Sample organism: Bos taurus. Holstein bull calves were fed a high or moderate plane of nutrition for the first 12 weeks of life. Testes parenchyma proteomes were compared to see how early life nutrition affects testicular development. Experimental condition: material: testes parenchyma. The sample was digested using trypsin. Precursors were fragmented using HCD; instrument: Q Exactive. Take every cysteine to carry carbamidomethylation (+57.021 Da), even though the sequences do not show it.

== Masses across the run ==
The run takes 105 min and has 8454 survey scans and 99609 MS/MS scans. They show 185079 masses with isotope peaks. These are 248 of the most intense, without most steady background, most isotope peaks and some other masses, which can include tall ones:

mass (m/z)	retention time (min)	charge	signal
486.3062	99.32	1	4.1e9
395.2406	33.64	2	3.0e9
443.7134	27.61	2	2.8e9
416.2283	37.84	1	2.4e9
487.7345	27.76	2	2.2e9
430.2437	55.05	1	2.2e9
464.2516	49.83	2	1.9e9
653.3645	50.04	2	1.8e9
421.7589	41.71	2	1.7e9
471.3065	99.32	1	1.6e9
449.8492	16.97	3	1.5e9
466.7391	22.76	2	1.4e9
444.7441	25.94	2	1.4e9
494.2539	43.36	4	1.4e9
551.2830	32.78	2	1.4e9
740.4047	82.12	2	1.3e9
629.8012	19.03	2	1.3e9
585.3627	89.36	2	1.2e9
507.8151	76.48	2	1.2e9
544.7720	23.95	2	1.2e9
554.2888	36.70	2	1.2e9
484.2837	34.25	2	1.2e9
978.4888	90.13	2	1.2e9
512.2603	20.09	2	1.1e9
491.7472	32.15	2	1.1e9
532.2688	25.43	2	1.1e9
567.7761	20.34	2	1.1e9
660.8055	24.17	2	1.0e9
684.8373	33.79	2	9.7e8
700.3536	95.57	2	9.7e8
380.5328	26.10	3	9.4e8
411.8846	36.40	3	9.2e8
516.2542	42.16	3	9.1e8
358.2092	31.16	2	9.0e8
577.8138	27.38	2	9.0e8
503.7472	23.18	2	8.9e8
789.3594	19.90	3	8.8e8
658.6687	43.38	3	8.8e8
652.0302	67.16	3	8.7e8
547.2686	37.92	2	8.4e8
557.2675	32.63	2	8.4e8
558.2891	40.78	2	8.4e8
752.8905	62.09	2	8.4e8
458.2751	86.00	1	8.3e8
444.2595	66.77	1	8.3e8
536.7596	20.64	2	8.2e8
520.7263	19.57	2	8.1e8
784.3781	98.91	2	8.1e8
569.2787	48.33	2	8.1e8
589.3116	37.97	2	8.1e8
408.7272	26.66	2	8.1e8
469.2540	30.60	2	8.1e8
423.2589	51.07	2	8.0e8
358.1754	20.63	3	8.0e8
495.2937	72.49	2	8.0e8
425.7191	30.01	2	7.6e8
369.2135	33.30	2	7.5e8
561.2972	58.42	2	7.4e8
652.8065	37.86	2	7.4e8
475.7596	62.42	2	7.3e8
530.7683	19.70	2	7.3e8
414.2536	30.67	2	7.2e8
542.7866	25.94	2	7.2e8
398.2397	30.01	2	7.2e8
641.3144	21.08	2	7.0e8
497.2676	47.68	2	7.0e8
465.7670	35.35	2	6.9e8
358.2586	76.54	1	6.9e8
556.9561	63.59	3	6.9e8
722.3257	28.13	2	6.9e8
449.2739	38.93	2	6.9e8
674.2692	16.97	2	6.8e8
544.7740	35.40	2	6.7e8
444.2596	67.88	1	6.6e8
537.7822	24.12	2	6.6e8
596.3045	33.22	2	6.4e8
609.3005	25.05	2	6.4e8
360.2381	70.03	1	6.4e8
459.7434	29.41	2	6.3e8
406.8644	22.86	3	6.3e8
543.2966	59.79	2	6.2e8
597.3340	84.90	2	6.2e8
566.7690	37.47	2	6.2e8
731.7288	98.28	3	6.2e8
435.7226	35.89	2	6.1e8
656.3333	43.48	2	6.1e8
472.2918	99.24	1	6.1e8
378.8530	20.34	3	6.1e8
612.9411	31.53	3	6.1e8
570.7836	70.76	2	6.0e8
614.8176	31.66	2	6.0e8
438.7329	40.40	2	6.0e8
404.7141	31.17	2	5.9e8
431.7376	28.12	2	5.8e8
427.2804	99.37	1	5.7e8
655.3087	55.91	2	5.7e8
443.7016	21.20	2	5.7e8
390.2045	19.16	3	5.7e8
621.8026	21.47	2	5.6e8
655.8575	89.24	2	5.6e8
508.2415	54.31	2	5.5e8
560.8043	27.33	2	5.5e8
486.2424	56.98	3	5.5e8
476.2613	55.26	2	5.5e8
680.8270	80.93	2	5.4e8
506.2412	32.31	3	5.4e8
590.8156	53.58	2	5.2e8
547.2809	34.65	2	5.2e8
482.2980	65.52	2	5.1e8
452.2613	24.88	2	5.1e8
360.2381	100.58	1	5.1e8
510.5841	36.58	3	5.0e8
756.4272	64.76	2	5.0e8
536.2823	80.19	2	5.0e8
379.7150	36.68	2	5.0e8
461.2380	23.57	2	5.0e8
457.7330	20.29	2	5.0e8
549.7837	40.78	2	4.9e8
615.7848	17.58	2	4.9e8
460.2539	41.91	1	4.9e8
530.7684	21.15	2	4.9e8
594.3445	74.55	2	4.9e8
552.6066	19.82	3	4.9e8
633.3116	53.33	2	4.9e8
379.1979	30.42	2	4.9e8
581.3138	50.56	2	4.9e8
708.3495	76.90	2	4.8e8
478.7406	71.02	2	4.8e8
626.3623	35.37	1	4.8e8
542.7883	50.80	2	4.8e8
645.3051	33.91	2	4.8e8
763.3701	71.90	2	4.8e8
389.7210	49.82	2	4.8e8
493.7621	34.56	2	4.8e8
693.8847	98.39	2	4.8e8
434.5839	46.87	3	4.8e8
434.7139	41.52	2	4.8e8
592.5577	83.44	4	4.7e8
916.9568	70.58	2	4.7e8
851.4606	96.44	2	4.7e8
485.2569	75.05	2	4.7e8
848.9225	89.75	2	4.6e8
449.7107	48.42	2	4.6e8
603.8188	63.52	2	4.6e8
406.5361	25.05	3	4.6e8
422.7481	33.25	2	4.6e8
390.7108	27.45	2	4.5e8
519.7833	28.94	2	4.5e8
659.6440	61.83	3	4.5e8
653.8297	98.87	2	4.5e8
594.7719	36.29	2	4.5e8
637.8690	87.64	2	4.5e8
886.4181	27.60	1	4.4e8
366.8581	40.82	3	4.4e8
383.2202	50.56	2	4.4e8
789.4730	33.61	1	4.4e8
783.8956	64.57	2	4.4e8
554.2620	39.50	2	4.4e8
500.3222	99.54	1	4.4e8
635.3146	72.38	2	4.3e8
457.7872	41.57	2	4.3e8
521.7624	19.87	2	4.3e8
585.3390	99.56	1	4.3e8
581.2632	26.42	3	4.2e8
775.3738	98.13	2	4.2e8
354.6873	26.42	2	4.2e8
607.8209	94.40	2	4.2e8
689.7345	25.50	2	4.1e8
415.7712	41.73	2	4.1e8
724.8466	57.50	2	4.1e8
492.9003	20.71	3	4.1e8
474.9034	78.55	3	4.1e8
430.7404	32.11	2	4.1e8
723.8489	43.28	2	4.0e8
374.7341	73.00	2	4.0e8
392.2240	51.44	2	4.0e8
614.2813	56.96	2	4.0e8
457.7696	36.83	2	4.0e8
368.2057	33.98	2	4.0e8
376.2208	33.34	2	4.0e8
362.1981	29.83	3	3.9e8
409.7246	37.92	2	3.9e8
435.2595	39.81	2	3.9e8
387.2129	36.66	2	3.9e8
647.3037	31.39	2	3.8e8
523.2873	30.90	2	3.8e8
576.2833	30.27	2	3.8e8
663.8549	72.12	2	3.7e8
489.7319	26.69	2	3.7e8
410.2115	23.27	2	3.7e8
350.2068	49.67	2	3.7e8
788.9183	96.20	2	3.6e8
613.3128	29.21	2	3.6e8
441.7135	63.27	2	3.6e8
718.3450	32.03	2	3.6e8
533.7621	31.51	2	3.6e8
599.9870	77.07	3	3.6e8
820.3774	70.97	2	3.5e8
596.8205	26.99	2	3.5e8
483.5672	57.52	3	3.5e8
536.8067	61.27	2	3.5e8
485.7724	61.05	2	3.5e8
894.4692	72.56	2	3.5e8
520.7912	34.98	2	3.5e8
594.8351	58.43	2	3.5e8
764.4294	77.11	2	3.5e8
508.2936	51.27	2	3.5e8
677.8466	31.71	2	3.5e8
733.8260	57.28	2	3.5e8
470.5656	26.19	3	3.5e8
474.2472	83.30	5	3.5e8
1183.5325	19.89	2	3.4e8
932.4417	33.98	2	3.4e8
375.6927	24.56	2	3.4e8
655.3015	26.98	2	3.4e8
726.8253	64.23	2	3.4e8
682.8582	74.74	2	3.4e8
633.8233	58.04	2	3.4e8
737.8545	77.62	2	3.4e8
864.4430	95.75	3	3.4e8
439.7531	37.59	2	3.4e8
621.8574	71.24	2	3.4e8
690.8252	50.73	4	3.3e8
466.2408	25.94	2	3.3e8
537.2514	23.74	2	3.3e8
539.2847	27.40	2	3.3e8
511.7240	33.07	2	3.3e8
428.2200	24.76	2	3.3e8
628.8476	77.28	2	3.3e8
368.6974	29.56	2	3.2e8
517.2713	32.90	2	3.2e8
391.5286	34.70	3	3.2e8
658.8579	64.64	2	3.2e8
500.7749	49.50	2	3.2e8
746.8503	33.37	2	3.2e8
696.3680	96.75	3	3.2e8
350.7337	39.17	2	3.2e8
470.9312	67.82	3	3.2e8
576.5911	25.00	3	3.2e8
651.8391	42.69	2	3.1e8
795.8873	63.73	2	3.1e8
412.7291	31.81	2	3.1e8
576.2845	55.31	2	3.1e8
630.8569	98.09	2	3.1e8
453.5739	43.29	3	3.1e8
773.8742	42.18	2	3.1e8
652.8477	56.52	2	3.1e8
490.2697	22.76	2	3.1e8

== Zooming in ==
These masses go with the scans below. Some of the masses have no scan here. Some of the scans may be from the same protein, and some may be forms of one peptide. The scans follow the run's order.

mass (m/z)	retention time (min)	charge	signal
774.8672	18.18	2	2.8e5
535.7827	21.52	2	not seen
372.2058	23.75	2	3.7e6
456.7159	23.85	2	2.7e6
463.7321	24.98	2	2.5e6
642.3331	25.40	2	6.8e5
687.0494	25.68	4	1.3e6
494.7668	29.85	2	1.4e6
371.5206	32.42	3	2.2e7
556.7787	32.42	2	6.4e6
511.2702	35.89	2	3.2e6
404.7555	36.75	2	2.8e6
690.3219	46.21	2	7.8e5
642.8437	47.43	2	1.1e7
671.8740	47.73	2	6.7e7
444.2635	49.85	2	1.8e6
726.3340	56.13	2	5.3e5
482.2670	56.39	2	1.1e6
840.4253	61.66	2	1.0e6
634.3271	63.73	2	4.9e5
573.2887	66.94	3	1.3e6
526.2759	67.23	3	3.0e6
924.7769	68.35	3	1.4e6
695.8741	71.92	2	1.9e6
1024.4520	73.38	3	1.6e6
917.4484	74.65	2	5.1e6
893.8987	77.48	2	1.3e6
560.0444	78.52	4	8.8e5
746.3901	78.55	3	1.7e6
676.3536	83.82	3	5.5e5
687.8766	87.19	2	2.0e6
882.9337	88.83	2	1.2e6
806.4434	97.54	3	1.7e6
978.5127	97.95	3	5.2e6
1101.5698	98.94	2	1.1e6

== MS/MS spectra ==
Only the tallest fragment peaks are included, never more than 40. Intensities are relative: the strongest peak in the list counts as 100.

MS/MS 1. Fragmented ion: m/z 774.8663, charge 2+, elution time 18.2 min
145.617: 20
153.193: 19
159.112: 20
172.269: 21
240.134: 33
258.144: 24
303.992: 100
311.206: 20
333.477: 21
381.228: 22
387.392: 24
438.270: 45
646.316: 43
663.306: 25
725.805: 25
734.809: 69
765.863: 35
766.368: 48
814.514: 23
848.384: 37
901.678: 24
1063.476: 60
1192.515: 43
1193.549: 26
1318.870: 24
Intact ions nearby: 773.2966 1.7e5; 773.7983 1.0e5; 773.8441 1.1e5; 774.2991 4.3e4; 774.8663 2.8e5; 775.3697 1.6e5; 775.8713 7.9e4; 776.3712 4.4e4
Assignments:
1063.476	y10
766.368	parent-18^2 iso1
1192.515	y11
848.384	y8
765.863	parent-18^2
240.134	b3-18
663.306	y6
258.144	b3
Proposed sequence: VASVESQGQETSGNR
Posterior probability: 90%

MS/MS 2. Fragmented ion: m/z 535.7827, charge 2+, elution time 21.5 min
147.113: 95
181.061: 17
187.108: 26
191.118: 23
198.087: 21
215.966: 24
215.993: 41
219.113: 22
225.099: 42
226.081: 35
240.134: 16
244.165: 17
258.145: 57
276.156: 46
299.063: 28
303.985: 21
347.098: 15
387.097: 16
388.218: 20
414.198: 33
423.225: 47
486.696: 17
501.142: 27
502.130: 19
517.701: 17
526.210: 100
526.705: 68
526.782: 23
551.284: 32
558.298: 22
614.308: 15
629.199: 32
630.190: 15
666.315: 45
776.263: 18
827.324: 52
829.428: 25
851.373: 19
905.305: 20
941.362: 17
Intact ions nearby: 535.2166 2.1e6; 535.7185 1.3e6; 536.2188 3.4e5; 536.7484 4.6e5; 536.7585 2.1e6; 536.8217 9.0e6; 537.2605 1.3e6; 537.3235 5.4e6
Assignments:
829.428	y9
526.782	parent-18^2
558.298	y6
Proposed sequence: QLAAESGAPAR
Posterior probability: 60%
Lower-ranked matches: another sequence or form 40%

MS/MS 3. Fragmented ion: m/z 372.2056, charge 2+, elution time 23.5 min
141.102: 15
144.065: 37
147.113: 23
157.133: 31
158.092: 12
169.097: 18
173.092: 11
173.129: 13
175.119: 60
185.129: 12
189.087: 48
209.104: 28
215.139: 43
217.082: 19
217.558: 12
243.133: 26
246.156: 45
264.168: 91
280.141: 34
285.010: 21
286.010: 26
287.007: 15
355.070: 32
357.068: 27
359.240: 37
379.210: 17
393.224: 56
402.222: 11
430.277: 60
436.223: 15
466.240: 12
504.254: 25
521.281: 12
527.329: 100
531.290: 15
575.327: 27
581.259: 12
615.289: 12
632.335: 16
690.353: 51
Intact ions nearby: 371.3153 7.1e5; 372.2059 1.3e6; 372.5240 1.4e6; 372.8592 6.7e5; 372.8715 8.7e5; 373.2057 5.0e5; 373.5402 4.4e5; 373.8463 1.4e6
Assignments:
527.329	y5
264.168	y5^2
175.119	y1
430.277	y4
189.087	a2
246.156	y2
359.240	y3
157.133	internal AL-28
217.082	b2
169.097	internal PA
141.102	internal PA-28
158.092	y1-17
185.129	internal AL
Proposed sequence: DTPALAR
Posterior probability: 98%

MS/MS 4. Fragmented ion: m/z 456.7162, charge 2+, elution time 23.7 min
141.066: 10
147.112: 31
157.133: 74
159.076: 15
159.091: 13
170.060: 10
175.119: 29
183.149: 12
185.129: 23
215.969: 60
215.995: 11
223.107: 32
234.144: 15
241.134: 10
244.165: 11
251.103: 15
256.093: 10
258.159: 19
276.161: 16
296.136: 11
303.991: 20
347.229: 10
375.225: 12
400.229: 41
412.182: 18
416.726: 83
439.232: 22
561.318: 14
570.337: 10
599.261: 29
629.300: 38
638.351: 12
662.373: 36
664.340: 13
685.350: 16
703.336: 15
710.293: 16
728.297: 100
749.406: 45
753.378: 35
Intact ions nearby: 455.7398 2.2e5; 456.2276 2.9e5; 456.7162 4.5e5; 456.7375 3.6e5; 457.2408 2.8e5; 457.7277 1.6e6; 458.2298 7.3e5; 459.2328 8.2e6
Assignments:
728.297	y5
157.133	a2
599.261	y4
175.119	y1
185.129	b2
439.232	y3
258.159	y2-18
710.293	y5-18
276.161	y2
Proposed sequence: AIECYTR
Posterior probability: 98%

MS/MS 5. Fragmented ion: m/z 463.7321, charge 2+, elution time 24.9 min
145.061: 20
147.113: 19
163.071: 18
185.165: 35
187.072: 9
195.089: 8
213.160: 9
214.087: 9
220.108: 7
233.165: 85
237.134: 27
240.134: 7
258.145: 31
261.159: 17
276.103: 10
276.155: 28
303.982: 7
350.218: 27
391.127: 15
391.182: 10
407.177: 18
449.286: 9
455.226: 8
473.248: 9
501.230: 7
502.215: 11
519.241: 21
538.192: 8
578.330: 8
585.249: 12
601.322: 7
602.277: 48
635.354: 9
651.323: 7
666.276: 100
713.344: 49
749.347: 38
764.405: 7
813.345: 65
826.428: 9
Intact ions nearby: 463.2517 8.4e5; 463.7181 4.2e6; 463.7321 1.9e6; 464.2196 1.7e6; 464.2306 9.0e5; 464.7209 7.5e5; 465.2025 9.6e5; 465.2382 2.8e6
Assignments:
350.218	b3
237.134	b2
145.061	y2-18
163.071	y2
635.354	b6
449.286	b4
578.330	b5
Proposed sequence: VHIVEGEGS
Posterior probability: 99%
Likely interfering peptide: LFM(ox)QDEK, 2+, precursor 463.72. Ions: y1 147.113, b2 261.159, y2 276.155, y3 391.182, y4 519.241, y5 666.276, y6 813.345

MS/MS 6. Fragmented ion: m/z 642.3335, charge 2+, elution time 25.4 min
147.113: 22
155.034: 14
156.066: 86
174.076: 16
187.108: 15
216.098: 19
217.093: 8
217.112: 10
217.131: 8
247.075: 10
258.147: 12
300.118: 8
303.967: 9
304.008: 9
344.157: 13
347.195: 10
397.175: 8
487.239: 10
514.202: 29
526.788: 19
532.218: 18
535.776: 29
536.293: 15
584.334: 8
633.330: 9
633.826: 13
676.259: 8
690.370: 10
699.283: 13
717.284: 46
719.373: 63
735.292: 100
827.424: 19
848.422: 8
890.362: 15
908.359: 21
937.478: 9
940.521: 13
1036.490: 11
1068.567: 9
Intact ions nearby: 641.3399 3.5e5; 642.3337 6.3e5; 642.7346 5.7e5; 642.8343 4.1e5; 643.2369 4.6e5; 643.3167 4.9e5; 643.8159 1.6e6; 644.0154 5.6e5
Assignments:
147.113	y1
216.098	b2
827.424	y7
633.826	parent-17^2
344.157	b3
940.521	y8
258.147	y2-18
347.195	y3
690.370	y6
1068.567	y9
633.330	parent-18^2
937.478	b8
Proposed sequence: SQQLHTLEAEK
Posterior probability: 99%

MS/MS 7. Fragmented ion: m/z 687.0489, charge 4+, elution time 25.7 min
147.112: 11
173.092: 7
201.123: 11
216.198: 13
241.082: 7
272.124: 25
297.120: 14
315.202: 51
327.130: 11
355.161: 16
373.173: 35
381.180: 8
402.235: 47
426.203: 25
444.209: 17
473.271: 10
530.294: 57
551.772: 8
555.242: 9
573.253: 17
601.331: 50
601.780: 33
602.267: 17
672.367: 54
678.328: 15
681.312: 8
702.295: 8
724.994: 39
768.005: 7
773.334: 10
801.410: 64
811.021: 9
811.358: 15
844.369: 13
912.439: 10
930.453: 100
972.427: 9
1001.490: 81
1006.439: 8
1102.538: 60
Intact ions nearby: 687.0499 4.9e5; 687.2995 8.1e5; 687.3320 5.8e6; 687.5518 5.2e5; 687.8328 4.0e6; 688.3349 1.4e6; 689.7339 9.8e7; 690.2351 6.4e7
Assignments:
724.994	y18^3
811.358	y20^3 iso1
297.120	b3-18
147.112	y1
811.021	y20^3
681.312	y11^2
768.005	y19^3
Proposed sequence: EGQEEPRGEEQDAEEDREQDLEK
Posterior probability: 60%
Lower-ranked matches: another sequence or form 40%
Likely interfering peptide: GDVTAEEAAGASPAK, 2+, precursor 687.33. Ions: b3 272.124, y3 315.202, b4 373.173, y4 402.235, b5 444.209, y5 473.271, y6 530.294, b6 573.253, y7 601.331, y8 672.367, b7 702.295, b8 773.334, y9 801.410, b9 844.369, y10 930.453, b11 972.427, y11 1001.490, y12 1102.538

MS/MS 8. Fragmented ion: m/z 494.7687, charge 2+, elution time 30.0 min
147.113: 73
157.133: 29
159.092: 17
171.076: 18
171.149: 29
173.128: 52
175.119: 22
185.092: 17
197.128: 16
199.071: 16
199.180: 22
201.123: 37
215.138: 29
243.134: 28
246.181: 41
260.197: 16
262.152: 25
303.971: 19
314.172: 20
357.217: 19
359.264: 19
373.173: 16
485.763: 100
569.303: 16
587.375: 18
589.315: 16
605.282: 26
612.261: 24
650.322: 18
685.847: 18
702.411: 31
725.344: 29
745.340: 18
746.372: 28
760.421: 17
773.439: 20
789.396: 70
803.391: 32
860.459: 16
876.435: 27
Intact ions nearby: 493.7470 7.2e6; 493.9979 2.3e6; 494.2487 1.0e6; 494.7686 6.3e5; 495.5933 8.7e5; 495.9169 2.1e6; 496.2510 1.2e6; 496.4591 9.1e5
Assignments:
485.763	parent-18^2
147.113	y1
246.181	y2
725.344	b7-18
612.261	b6-18
773.439	y7
359.264	y3
587.375	y5
199.071	b2-17
Proposed sequence: QSADEVIVK
Posterior probability: 99%

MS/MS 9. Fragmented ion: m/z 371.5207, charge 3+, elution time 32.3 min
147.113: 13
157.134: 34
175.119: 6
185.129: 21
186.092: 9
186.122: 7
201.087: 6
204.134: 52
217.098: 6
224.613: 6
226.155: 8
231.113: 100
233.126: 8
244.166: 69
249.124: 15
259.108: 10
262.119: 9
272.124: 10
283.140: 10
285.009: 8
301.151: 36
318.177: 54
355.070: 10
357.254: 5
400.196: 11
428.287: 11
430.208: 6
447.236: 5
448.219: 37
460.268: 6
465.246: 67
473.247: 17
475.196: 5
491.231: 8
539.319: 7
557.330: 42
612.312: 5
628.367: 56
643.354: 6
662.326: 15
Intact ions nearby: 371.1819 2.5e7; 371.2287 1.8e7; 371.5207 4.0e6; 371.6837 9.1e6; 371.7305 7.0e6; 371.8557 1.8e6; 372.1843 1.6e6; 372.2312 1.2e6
Assignments:
662.326	y5
400.196	y6^2
491.231	y8-18^2
460.268	y3
175.119	y1
Proposed sequence: LEAHSDWVR
Posterior probability: 90%

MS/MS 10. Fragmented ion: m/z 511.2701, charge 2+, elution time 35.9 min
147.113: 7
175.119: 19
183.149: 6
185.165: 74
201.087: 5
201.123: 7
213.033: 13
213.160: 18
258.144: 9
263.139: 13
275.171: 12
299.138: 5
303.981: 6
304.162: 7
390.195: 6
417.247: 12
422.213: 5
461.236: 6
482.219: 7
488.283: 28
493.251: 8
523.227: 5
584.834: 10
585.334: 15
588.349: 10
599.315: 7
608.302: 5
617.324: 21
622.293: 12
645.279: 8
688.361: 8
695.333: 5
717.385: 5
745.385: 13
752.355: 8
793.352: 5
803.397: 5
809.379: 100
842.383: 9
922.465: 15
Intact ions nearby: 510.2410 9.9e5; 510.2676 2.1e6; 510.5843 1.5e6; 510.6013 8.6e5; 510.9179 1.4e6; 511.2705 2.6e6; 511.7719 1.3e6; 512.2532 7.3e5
Assignments:
809.379	y8
185.165	a2
213.160	b2
922.465	y9
275.171	y2
258.144	y2-17
752.355	y7
147.113	y1
461.236	y4
390.195	y3
608.302	y5
695.333	y6
Proposed sequence: VLGGSFADQK
Posterior probability: 99%
Likely interfering peptide: VGGHAAEYGAEALER, 3+, precursor 510.58. Ions: y1 175.119, y2 304.162, y3 417.247, b5 422.213, y4 488.283, b6 493.251, y5 617.324, b7 622.293, y6 688.361, y7 745.385, b9 842.383

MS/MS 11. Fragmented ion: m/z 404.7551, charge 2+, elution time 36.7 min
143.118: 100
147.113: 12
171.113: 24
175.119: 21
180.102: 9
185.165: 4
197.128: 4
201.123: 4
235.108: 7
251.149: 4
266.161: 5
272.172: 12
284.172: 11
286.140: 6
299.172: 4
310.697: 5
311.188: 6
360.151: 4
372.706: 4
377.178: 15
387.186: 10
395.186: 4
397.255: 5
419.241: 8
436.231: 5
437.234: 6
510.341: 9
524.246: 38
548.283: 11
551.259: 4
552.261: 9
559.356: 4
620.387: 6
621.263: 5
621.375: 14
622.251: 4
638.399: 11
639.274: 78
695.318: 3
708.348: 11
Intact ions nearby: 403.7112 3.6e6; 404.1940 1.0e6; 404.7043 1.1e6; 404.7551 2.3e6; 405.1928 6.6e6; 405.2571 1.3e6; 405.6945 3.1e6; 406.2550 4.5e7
Assignments:
143.118	a2
171.113	b2
621.375	y5-17
147.113	y1
638.399	y5
284.172	y2
510.341	y4
311.188	y5-17^2
266.161	y2-18
397.255	y3
299.172	b3
Proposed sequence: GLQLLHK
Posterior probability: 99%

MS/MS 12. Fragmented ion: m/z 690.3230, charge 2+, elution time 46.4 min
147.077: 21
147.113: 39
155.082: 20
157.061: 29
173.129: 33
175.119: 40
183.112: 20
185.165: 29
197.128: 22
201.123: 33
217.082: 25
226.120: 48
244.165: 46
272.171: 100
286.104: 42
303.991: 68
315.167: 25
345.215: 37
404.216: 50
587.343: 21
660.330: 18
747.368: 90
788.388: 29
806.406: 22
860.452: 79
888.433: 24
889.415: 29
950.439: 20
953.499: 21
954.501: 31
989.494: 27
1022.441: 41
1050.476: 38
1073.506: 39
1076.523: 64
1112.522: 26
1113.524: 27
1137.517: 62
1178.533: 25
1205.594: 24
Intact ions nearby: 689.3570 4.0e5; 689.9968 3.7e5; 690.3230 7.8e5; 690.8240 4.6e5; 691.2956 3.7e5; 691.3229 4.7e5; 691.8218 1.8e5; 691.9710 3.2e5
Assignments:
747.368	y6
860.452	y7
1076.523	y9
244.165	y2
286.104	b3-18
147.113	y1
345.215	y3
157.061	b2-18
989.494	y8
1205.594	y10
147.077	a2
587.343	y5
Proposed sequence: SSESELCIETPK
Posterior probability: 99%

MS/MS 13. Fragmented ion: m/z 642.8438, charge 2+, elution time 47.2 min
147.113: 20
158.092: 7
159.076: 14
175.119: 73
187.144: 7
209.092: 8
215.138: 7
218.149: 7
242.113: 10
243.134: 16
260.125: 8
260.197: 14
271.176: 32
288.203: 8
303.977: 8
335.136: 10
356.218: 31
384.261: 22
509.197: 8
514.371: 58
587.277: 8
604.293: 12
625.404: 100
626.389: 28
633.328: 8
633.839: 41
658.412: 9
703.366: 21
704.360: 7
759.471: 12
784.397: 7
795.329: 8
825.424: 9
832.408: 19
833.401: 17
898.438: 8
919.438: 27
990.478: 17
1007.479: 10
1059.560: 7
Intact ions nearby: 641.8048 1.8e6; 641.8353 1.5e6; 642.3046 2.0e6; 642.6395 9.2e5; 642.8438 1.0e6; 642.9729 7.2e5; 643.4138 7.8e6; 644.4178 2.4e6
Assignments:
633.839	parent-18^2
147.113	y1
260.197	y2
1007.479	b10-18
658.412	y6
209.092	b2-17
509.197	b5-17
795.329	b8-18
1059.560	y10
Proposed sequence: QPGNETADIVLK
Posterior probability: 90%

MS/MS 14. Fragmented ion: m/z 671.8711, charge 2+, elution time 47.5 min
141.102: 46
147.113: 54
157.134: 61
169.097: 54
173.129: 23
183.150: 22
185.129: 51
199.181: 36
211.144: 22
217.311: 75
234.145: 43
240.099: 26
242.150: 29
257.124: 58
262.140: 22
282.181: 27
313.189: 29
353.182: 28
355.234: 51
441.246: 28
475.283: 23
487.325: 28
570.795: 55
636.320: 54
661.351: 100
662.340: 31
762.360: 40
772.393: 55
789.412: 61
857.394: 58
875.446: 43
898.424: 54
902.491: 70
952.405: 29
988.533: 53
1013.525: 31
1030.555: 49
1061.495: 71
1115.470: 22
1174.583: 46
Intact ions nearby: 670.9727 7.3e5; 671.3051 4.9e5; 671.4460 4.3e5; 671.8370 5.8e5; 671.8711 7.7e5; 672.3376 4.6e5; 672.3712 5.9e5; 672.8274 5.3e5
Assignments:
661.351	y6
902.491	y8
789.412	y7
157.134	a2
257.124	internal QQ
147.113	y1
185.129	b2
1030.555	y9
234.145	y2
1013.525	y9-17
242.150	internal LQ
313.189	b3
441.246	b4
475.283	y4
Proposed sequence: ALQQLQGELQSK
Posterior probability: 99%

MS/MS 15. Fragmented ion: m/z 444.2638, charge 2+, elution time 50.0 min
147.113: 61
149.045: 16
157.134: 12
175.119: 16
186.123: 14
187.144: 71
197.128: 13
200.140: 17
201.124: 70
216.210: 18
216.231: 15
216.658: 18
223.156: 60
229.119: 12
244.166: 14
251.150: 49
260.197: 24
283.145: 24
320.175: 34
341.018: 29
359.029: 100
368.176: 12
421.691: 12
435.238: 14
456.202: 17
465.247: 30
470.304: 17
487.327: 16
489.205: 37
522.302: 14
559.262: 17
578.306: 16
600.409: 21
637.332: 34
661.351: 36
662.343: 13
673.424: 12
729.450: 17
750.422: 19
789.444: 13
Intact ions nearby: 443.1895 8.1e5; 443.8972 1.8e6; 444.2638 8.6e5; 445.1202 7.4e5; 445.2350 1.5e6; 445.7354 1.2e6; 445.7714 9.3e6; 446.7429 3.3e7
Assignments:
147.113	y1
260.197	y2
600.409	y5
729.450	y6
487.327	y4
244.166	y4^2
Proposed sequence: ASEILNLK
Posterior probability: 60%
Lower-ranked matches: GTEIGVLAK 35%
Different peptides fit this precursor.

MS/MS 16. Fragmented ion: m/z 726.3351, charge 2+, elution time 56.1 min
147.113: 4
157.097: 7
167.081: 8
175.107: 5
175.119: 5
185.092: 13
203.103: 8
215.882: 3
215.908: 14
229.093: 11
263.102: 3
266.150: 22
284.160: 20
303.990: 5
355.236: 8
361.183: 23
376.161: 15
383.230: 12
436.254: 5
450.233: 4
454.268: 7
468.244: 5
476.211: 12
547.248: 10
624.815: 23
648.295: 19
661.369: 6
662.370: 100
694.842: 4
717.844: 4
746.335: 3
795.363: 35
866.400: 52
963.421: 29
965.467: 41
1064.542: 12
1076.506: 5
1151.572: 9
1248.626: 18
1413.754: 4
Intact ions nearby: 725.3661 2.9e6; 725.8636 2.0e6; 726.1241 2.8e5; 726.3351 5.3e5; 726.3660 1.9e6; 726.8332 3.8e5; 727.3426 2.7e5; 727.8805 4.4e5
Assignments:
963.421	y8
376.161	b3
229.093	b2
175.119	y1
1076.506	y9
Proposed sequence: NNFLPNTDMETR
Posterior probability: 90%

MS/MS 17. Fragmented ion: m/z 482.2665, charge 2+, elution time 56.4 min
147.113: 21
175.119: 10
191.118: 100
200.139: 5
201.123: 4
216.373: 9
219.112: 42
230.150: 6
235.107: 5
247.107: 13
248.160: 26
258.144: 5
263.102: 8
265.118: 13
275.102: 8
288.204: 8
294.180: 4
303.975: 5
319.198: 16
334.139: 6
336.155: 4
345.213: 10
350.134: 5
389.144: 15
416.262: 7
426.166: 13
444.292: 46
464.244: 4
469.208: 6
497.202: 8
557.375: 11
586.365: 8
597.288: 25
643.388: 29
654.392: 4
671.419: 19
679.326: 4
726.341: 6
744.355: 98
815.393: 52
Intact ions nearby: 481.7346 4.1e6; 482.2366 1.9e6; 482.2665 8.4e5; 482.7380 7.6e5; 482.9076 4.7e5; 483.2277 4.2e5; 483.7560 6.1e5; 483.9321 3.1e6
Assignments:
444.292	y4
671.419	y6
389.144	b3-18
265.118	a2
557.375	y5
175.119	y1
288.204	y2
275.102	b2-18
654.392	y6-17
Proposed sequence: EYNIGVLR
Posterior probability: 99%
Likely interfering peptide: FAFDYATK, 2+, precursor 481.74. Ions: y1 147.113, b2 219.112, y2 248.160, y3 319.198, y5 597.288, y6 744.355, y7 815.393

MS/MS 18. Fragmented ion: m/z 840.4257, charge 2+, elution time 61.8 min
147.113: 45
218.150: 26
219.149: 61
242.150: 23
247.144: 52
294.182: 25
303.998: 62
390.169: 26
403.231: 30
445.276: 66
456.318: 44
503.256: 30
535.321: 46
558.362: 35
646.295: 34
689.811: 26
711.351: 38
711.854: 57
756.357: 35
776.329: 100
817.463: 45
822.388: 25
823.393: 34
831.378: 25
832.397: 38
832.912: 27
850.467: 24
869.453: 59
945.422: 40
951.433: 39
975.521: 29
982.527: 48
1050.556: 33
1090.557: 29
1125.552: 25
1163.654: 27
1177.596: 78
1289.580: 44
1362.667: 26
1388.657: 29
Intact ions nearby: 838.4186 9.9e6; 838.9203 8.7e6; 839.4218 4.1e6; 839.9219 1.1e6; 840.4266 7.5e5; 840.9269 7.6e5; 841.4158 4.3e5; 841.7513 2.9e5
Assignments:
1177.596	y11
445.276	y4
219.149	a2
247.144	b2
817.463	y7
147.113	y1
558.362	y5
503.256	b5
1090.557	y10
975.521	y9
1388.657	b14-17
1362.667	y13
Proposed sequence: VFANASDSACVIGLQK
Posterior probability: 99%

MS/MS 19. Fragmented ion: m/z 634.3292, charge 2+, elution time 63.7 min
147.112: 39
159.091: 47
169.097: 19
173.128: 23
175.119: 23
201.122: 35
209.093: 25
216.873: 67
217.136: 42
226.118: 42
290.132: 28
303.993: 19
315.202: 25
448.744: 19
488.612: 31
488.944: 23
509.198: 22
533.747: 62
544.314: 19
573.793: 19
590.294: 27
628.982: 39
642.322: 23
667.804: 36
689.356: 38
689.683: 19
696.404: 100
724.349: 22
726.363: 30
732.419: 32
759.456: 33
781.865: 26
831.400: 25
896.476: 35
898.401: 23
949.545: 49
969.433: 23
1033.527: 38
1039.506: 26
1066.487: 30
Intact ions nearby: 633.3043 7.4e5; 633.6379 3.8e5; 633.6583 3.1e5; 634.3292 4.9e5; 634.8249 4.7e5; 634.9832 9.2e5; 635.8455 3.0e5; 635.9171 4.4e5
Assignments:
147.112	y1
759.456	y7
209.093	b2
509.198	b5
Proposed sequence: (pyro)-QPGNETADIVLK
Posterior probability: 90%

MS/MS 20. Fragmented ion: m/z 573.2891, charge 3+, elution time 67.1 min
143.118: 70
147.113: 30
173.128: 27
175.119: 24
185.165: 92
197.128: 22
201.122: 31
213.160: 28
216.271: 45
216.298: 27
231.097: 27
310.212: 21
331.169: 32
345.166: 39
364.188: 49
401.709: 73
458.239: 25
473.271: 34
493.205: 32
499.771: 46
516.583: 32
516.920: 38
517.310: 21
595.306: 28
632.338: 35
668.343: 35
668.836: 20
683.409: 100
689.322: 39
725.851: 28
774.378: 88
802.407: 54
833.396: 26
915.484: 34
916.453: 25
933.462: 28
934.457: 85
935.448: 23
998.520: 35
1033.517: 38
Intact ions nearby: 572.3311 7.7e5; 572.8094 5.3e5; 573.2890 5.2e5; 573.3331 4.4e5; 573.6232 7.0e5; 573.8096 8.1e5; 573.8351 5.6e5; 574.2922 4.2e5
Assignments:
774.378	y13^2
143.118	a2
632.338	y5
668.343	y11^2
725.851	y12^2
175.119	y1
517.310	y4
Proposed sequence: GIPDDRDGLFDTIQR
Posterior probability: 90%

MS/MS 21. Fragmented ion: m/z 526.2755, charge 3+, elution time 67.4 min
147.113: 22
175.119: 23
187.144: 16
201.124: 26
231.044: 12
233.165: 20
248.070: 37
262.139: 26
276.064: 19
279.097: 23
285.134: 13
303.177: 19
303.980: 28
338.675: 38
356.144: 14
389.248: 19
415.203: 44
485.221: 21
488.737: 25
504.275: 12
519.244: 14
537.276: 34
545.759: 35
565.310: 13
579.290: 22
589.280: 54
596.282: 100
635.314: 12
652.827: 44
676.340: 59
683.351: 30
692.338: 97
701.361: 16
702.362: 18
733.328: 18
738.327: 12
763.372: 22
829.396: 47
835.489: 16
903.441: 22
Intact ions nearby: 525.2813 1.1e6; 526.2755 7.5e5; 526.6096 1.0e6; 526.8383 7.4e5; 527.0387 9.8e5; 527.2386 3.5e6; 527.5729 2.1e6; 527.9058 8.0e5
Assignments:
676.340	y5
338.675	y5^2
683.351	b6-18
175.119	y1
763.372	y6
579.290	y4
303.177	y2
701.361	b6
Proposed sequence: HVITYSLSPFEQR
Posterior probability: 99%

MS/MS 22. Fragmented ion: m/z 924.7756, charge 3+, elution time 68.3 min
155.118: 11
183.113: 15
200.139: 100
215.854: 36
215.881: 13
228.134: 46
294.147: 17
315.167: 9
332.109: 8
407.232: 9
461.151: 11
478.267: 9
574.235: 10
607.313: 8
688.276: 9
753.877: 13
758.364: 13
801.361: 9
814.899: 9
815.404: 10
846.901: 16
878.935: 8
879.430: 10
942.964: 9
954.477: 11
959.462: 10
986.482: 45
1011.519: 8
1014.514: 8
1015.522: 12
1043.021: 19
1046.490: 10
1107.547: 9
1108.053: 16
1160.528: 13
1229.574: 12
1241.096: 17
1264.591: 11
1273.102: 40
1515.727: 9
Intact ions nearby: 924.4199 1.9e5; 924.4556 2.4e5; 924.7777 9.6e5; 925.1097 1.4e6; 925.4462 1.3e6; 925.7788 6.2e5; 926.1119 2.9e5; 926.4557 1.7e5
Assignments:
200.139	a2
228.134	b2
986.482	y17^2
1273.102	y22^2
1043.021	y18^2
294.147	y2
1241.096	y22-64^2
1108.053	y19^2 iso1
1160.528	y10
758.364	y13^2
1229.574	y21^2
954.477	y17-64^2
1264.591	y22-17^2
461.151	internal SDEE
879.430	y15^2 iso1
815.404	y14^2 iso1
1046.490	y9
959.462	y8
801.361	b7
1515.727	y13
814.899	y14^2
688.276	b6
315.167	b3
407.232	y3
478.267	y4
1107.547	y19^2
942.964	y16^2
607.313	y5
332.109	internal SDE
878.935	y15^2
Proposed sequence: NLSDEEISQQLNQLNSSHQEAIM(ox)K
Posterior probability: 99%

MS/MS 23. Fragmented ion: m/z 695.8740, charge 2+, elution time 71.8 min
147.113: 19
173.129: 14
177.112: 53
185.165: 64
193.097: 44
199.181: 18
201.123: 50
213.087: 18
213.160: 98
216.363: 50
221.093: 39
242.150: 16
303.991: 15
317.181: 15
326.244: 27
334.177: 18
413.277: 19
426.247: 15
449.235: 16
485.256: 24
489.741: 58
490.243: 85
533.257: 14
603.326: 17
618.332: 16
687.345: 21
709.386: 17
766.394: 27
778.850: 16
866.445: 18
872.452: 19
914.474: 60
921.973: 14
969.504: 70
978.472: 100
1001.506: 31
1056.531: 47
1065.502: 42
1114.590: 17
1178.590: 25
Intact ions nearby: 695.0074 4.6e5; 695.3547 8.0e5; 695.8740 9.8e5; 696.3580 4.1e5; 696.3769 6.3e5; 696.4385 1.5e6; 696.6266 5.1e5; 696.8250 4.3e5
Assignments:
978.472	y8
213.160	b2
490.243	y4
185.165	a2
914.474	y8-64
489.741	y8^2
201.123	internal LS
1065.502	y9
1001.506	y9-64
766.394	y6
326.244	b3
1178.590	y10
413.277	b4
213.087	internal PD
603.326	y5
1114.590	y10-64
426.247	y4-64
533.257	y9^2
173.129	internal LS-28
Proposed sequence: VLLSPDYLPAM(ox)R
Posterior probability: 99%
Likely interfering peptide: GYISPYFINTSK, 2+, precursor 695.36. Ions: y1 147.113, b2 221.093, b3 334.177, y4 449.235, y6 709.386, y7 872.452, y8 969.504, y9 1056.531

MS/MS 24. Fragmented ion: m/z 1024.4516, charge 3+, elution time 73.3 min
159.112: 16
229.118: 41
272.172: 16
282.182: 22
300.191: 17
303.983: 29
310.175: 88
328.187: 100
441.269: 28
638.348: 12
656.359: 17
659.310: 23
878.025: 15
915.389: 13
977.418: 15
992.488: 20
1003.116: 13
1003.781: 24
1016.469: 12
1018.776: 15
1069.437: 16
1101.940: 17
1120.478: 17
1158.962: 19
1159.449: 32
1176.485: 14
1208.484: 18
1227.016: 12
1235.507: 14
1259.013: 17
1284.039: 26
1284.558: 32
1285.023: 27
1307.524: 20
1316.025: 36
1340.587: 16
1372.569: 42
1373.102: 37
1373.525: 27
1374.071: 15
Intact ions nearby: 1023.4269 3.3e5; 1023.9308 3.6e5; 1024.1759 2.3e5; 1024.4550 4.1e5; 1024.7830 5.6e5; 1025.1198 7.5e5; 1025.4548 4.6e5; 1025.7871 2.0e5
Assignments:
328.187	b3
310.175	b3-18
1372.569	y11
229.118	b2
1316.025	y22^2
441.269	b4
1284.039	y22-64^2
659.310	y5
1307.524	y22-17^2
1158.962	y19^2
1208.484	y20^2
656.359	b6
300.191	a3
1120.478	y9
1259.013	y21^2
977.418	y25^3
1018.776	parent-17^3
1176.485	y20-64^2
1235.507	y10
1003.116	parent-64^3
915.389	y23^3
1227.016	y21-64^2
638.348	b6-18
Proposed sequence: (ac)-VSVINTVDTSHEDM(ox)IHDAQM(ox)DYYGTR
Posterior probability: 90%

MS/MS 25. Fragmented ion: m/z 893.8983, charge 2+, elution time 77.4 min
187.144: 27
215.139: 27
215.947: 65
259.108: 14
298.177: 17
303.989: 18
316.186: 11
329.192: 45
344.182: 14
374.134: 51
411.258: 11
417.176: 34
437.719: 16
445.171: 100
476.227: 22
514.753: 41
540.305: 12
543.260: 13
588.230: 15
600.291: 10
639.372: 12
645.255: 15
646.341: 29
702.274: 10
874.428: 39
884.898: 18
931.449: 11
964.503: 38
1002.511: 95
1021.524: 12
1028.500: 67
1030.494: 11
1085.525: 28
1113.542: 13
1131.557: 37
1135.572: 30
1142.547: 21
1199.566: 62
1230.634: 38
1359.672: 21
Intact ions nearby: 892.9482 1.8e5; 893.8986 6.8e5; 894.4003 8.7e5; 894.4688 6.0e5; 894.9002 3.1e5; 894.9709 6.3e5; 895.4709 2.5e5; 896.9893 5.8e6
Assignments: -
Proposed sequence: unidentified

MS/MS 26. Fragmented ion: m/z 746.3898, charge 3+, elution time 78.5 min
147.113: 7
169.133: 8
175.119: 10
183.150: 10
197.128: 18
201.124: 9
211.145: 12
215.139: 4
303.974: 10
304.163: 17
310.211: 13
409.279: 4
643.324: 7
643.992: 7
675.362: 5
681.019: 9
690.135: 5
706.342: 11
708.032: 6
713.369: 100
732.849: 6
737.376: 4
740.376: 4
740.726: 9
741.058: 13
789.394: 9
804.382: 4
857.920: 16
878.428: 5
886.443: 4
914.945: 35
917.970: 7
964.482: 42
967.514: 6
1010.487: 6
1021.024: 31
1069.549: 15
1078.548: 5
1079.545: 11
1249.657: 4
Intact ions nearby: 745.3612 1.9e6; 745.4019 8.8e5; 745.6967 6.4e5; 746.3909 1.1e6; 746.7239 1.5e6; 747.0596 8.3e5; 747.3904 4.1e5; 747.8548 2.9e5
Assignments:
713.369	y17^3
964.482	y15^2
914.945	y14^2
1021.024	y16^2
197.128	b2
304.163	y2
857.920	y13^2
1069.549	y17^2
310.211	b3
741.058	parent-17^3 iso1
211.145	internal PI
183.150	internal PI-28
175.119	y1
789.394	y12^2
681.019	y16^3
740.726	parent-17^3
169.133	a2
643.324	y15^3
967.514	b16^2
732.849	y11^2
804.382	y6
409.279	b4
740.376	parent-18^3
Proposed sequence: VPIVNHLEFLRDEELEER
Posterior probability: 99%

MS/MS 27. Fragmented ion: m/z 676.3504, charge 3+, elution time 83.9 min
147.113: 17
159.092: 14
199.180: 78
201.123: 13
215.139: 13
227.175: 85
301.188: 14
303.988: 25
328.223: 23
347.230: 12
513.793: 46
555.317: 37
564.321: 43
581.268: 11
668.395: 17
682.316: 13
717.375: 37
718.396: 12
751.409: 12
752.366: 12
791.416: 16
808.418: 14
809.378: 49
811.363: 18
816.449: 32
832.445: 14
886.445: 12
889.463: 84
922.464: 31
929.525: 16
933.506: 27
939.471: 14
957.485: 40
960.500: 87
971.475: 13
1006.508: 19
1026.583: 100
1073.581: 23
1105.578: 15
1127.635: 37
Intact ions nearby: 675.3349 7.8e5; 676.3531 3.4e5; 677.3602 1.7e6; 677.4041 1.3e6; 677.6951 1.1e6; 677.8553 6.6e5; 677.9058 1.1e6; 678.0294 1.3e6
Against scan 10, this peptide measures about 1005.50 Da heavier. Shared peaks include scan 10's y1, y7, y8 and y9.
Assignments:
809.378	y8
922.464	y9
1006.508	b10
147.113	y1
791.416	b8
1105.578	b11
752.366	y7
Proposed sequence: ALGHPAMLSQVLGGSFADQK
Posterior probability: 90%

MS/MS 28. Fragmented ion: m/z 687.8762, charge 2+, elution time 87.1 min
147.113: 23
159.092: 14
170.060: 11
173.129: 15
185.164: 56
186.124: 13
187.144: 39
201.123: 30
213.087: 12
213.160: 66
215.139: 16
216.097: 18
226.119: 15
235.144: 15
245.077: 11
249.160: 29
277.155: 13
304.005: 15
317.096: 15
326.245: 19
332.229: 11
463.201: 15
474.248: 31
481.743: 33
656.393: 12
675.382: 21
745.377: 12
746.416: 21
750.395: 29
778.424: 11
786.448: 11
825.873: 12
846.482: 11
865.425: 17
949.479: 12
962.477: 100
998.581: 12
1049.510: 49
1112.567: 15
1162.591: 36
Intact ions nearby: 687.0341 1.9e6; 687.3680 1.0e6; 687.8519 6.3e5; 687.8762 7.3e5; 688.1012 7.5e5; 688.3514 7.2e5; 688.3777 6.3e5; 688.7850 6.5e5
Relative to scan 23, the neutral mass is about 16.00 Da lighter. The peaks in common include scan 23's b2 and b3. Moved by the same mass, divided by the ion's charge: that scan's y4 to 474.248, y6 to 750.395, y8 to 962.477, y8^2 to 481.743, y9 to 1049.510.
Assignments:
962.477	y8
213.160	b2
185.164	a2
1049.510	y9
1162.591	y10
481.743	y8^2
474.248	y4
201.123	internal LS
750.395	y6
249.160	internal YL-28
326.245	b3
865.425	y7
173.129	internal LS-28
277.155	internal YL
213.087	internal PD
Proposed sequence: VLLSPDYLPAMR
Posterior probability: 99%

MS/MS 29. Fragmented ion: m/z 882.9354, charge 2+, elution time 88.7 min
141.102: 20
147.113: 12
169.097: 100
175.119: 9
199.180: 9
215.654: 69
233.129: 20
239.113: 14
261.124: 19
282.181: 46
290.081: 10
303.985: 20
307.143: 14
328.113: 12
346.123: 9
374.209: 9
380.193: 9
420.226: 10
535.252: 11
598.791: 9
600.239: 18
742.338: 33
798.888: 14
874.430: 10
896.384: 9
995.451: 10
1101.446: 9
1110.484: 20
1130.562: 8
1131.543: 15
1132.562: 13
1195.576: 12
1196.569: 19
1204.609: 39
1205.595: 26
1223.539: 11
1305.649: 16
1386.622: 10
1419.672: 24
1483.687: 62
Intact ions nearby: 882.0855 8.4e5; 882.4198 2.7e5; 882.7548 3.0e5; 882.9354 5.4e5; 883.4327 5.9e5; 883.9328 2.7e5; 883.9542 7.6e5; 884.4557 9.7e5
Assignments:
169.097	b2
1483.687	y12
282.181	b3
742.338	y12^2
1419.672	y12-64
141.102	a2
233.129	internal PY-28
1110.484	y9
261.124	internal PY
1131.543	b10
307.143	y2
798.888	y13^2
147.113	y1
535.252	y4
420.226	y3
874.430	parent-17^2
995.451	y8
1386.622	y11
374.209	internal LPY
896.384	y7
Proposed sequence: PALPYLDVDM(ox)VDICK
Posterior probability: 99%

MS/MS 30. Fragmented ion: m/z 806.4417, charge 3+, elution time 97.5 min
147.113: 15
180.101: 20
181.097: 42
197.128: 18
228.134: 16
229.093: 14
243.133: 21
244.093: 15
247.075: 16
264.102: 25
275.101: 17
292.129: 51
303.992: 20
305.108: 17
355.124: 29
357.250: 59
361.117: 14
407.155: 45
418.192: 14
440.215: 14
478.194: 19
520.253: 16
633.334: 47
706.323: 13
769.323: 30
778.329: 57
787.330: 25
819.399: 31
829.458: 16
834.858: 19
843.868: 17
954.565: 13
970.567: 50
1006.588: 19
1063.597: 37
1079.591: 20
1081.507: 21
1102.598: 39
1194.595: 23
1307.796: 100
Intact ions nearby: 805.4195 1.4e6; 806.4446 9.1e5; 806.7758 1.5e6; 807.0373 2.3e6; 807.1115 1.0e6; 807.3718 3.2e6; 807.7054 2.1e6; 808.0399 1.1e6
Assignments:
1307.796	y12
357.250	y3
292.129	b2
970.567	y18^2
633.334	internal PGVEHI
407.155	b3
1063.597	y20^2
478.194	b4
275.101	b2-17
520.253	internal PGVEH
147.113	y1
Proposed sequence: YQDAPGVEHIPVVQIDLSVPLK
Posterior probability: 90%

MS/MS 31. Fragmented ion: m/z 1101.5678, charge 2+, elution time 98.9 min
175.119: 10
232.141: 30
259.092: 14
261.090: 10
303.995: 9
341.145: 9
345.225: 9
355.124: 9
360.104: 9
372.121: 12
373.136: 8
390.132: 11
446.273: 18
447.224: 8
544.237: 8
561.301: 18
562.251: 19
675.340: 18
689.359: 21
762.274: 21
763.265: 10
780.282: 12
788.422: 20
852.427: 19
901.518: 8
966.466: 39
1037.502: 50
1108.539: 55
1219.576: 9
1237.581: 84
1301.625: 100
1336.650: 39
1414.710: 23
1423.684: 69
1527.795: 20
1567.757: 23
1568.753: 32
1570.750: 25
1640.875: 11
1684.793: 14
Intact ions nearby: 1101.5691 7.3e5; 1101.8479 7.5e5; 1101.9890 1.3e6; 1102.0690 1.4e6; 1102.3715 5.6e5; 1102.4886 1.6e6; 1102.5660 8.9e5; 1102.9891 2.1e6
Assignments:
1301.625	y12
1568.753	b14-17 iso1
1567.757	b14-17
1414.710	y13
1527.795	y14
788.422	b7
562.251	b5
675.340	b6
1640.875	y15
355.124	internal QDE-18
373.136	internal QDE
Proposed sequence: DLSM(ox)VILLPDDIQDEATGLK
Posterior probability: 60%
Lower-ranked matches: another sequence or form 40%
Likely interfering peptide: EMEENFSVEAANYQDTIGR, 2+, precursor 1101.98. Ions: y1 175.119, y2 232.141, b2 261.090, y3 345.225, b3 390.132, y4 446.273, y5 561.301, y6 689.359, y7 852.427, y8 966.466, y9 1037.502, y10 1108.539, y11 1237.581, y12 1336.650, y13 1423.684, y14 1570.750, y15 1684.793

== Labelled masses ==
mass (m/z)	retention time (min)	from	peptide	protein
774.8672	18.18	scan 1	VASVESQGQETSGNR	PDE4DIP
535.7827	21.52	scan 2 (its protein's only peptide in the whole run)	QLAAESGAPAR (uncertain)	PJA2, if the peptide is right (rests on one peptide)
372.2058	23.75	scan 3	DTPALAR	HUWE1
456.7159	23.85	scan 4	AIECYTR	RPAP3
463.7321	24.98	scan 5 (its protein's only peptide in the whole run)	VHIVEGEGS	ZSCAN21 (rests on one peptide)
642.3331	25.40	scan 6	SQQLHTLEAEK	PDE4DIP
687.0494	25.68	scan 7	EGQEEPRGEEQDAEEDREQDLEK (uncertain)	AP3D1, if the peptide is right
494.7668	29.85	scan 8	QSADEVIVK	USP19
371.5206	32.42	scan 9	LEAHSDWVR	SEC13
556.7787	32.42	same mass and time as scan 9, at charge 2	LEAHSDWVR	SEC13
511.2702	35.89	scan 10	VLGGSFADQK	USP9X
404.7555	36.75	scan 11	GLQLLHK	COMMD8
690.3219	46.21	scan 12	SSESELCIETPK	HUWE1
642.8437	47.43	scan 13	QPGNETADIVLK	VBP1
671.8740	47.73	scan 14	ALQQLQGELQSK	PDE4DIP
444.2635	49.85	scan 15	ASEILNLK (uncertain)	LZTS1, if the peptide is right
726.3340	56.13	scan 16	NNFLPNTDMETR	a variant or close relative of USP9X
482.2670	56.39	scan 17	EYNIGVLR	USP9X
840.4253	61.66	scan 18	VFANASDSACVIGLQK	PFKL
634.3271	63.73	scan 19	(pyro)-QPGNETADIVLK	VBP1
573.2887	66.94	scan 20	GIPDDRDGLFDTIQR	USP9X
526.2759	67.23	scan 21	HVITYSLSPFEQR	UQCRQ
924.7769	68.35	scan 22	NLSDEEISQQLNQLNSSHQEAIM(ox)K	COMMD8
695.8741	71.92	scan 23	VLLSPDYLPAM(ox)R	HUWE1
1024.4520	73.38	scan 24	(ac)-VSVINTVDTSHEDM(ox)IHDAQM(ox)DYYGTR	SEC13
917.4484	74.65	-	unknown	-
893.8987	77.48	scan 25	unknown	-
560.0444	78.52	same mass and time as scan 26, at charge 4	VPIVNHLEFLRDEELEER	HUWE1
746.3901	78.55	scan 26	VPIVNHLEFLRDEELEER	HUWE1
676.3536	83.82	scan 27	ALGHPAMLSQVLGGSFADQK	a variant or close relative of USP9X
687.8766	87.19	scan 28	VLLSPDYLPAMR	HUWE1
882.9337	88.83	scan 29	PALPYLDVDM(ox)VDICK	COPS3
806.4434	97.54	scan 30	YQDAPGVEHIPVVQIDLSVPLK	AP3D1
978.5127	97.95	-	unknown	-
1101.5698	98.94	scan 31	DLSM(ox)VILLPDDIQDEATGLK (uncertain)	SERPINB1, if the peptide is right

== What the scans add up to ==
- Scans 1, 6 and 14: 3 peptides of Phosphodiesterase 4D interacting protein (PDE4DIP, A0A3Q1LKW4). These scans cover residues 565-587 and 1004-1018 of its 2520 residues.
- Scans 3, 12, 23, 26 and 28: 4 peptides of E3 ubiquitin-protein ligase HUWE1 (HUWE1, A0AAA9SGA6). These scans cover residues 682-693, 2176-2182, 2721-2738 and 3282-3293 of its 4424 residues.
- Scans 9 and 24: 2 peptides of Protein SEC13 homolog (SEC13, Q3ZCC9). These scans cover residues 2-27 and 208-216 of its 322 residues.
- Scans 10, 16, 17, 20 and 27: 5 peptides of ubiquitinyl hydrolase 1 (USP9X, G5E630) or of its close relatives.
- Scans 11 and 22: 2 peptides of COMM domain containing 8 (COMMD8, A0AAA9S8U8). These scans cover residues 20-26 and 69-92 of its 183 residues.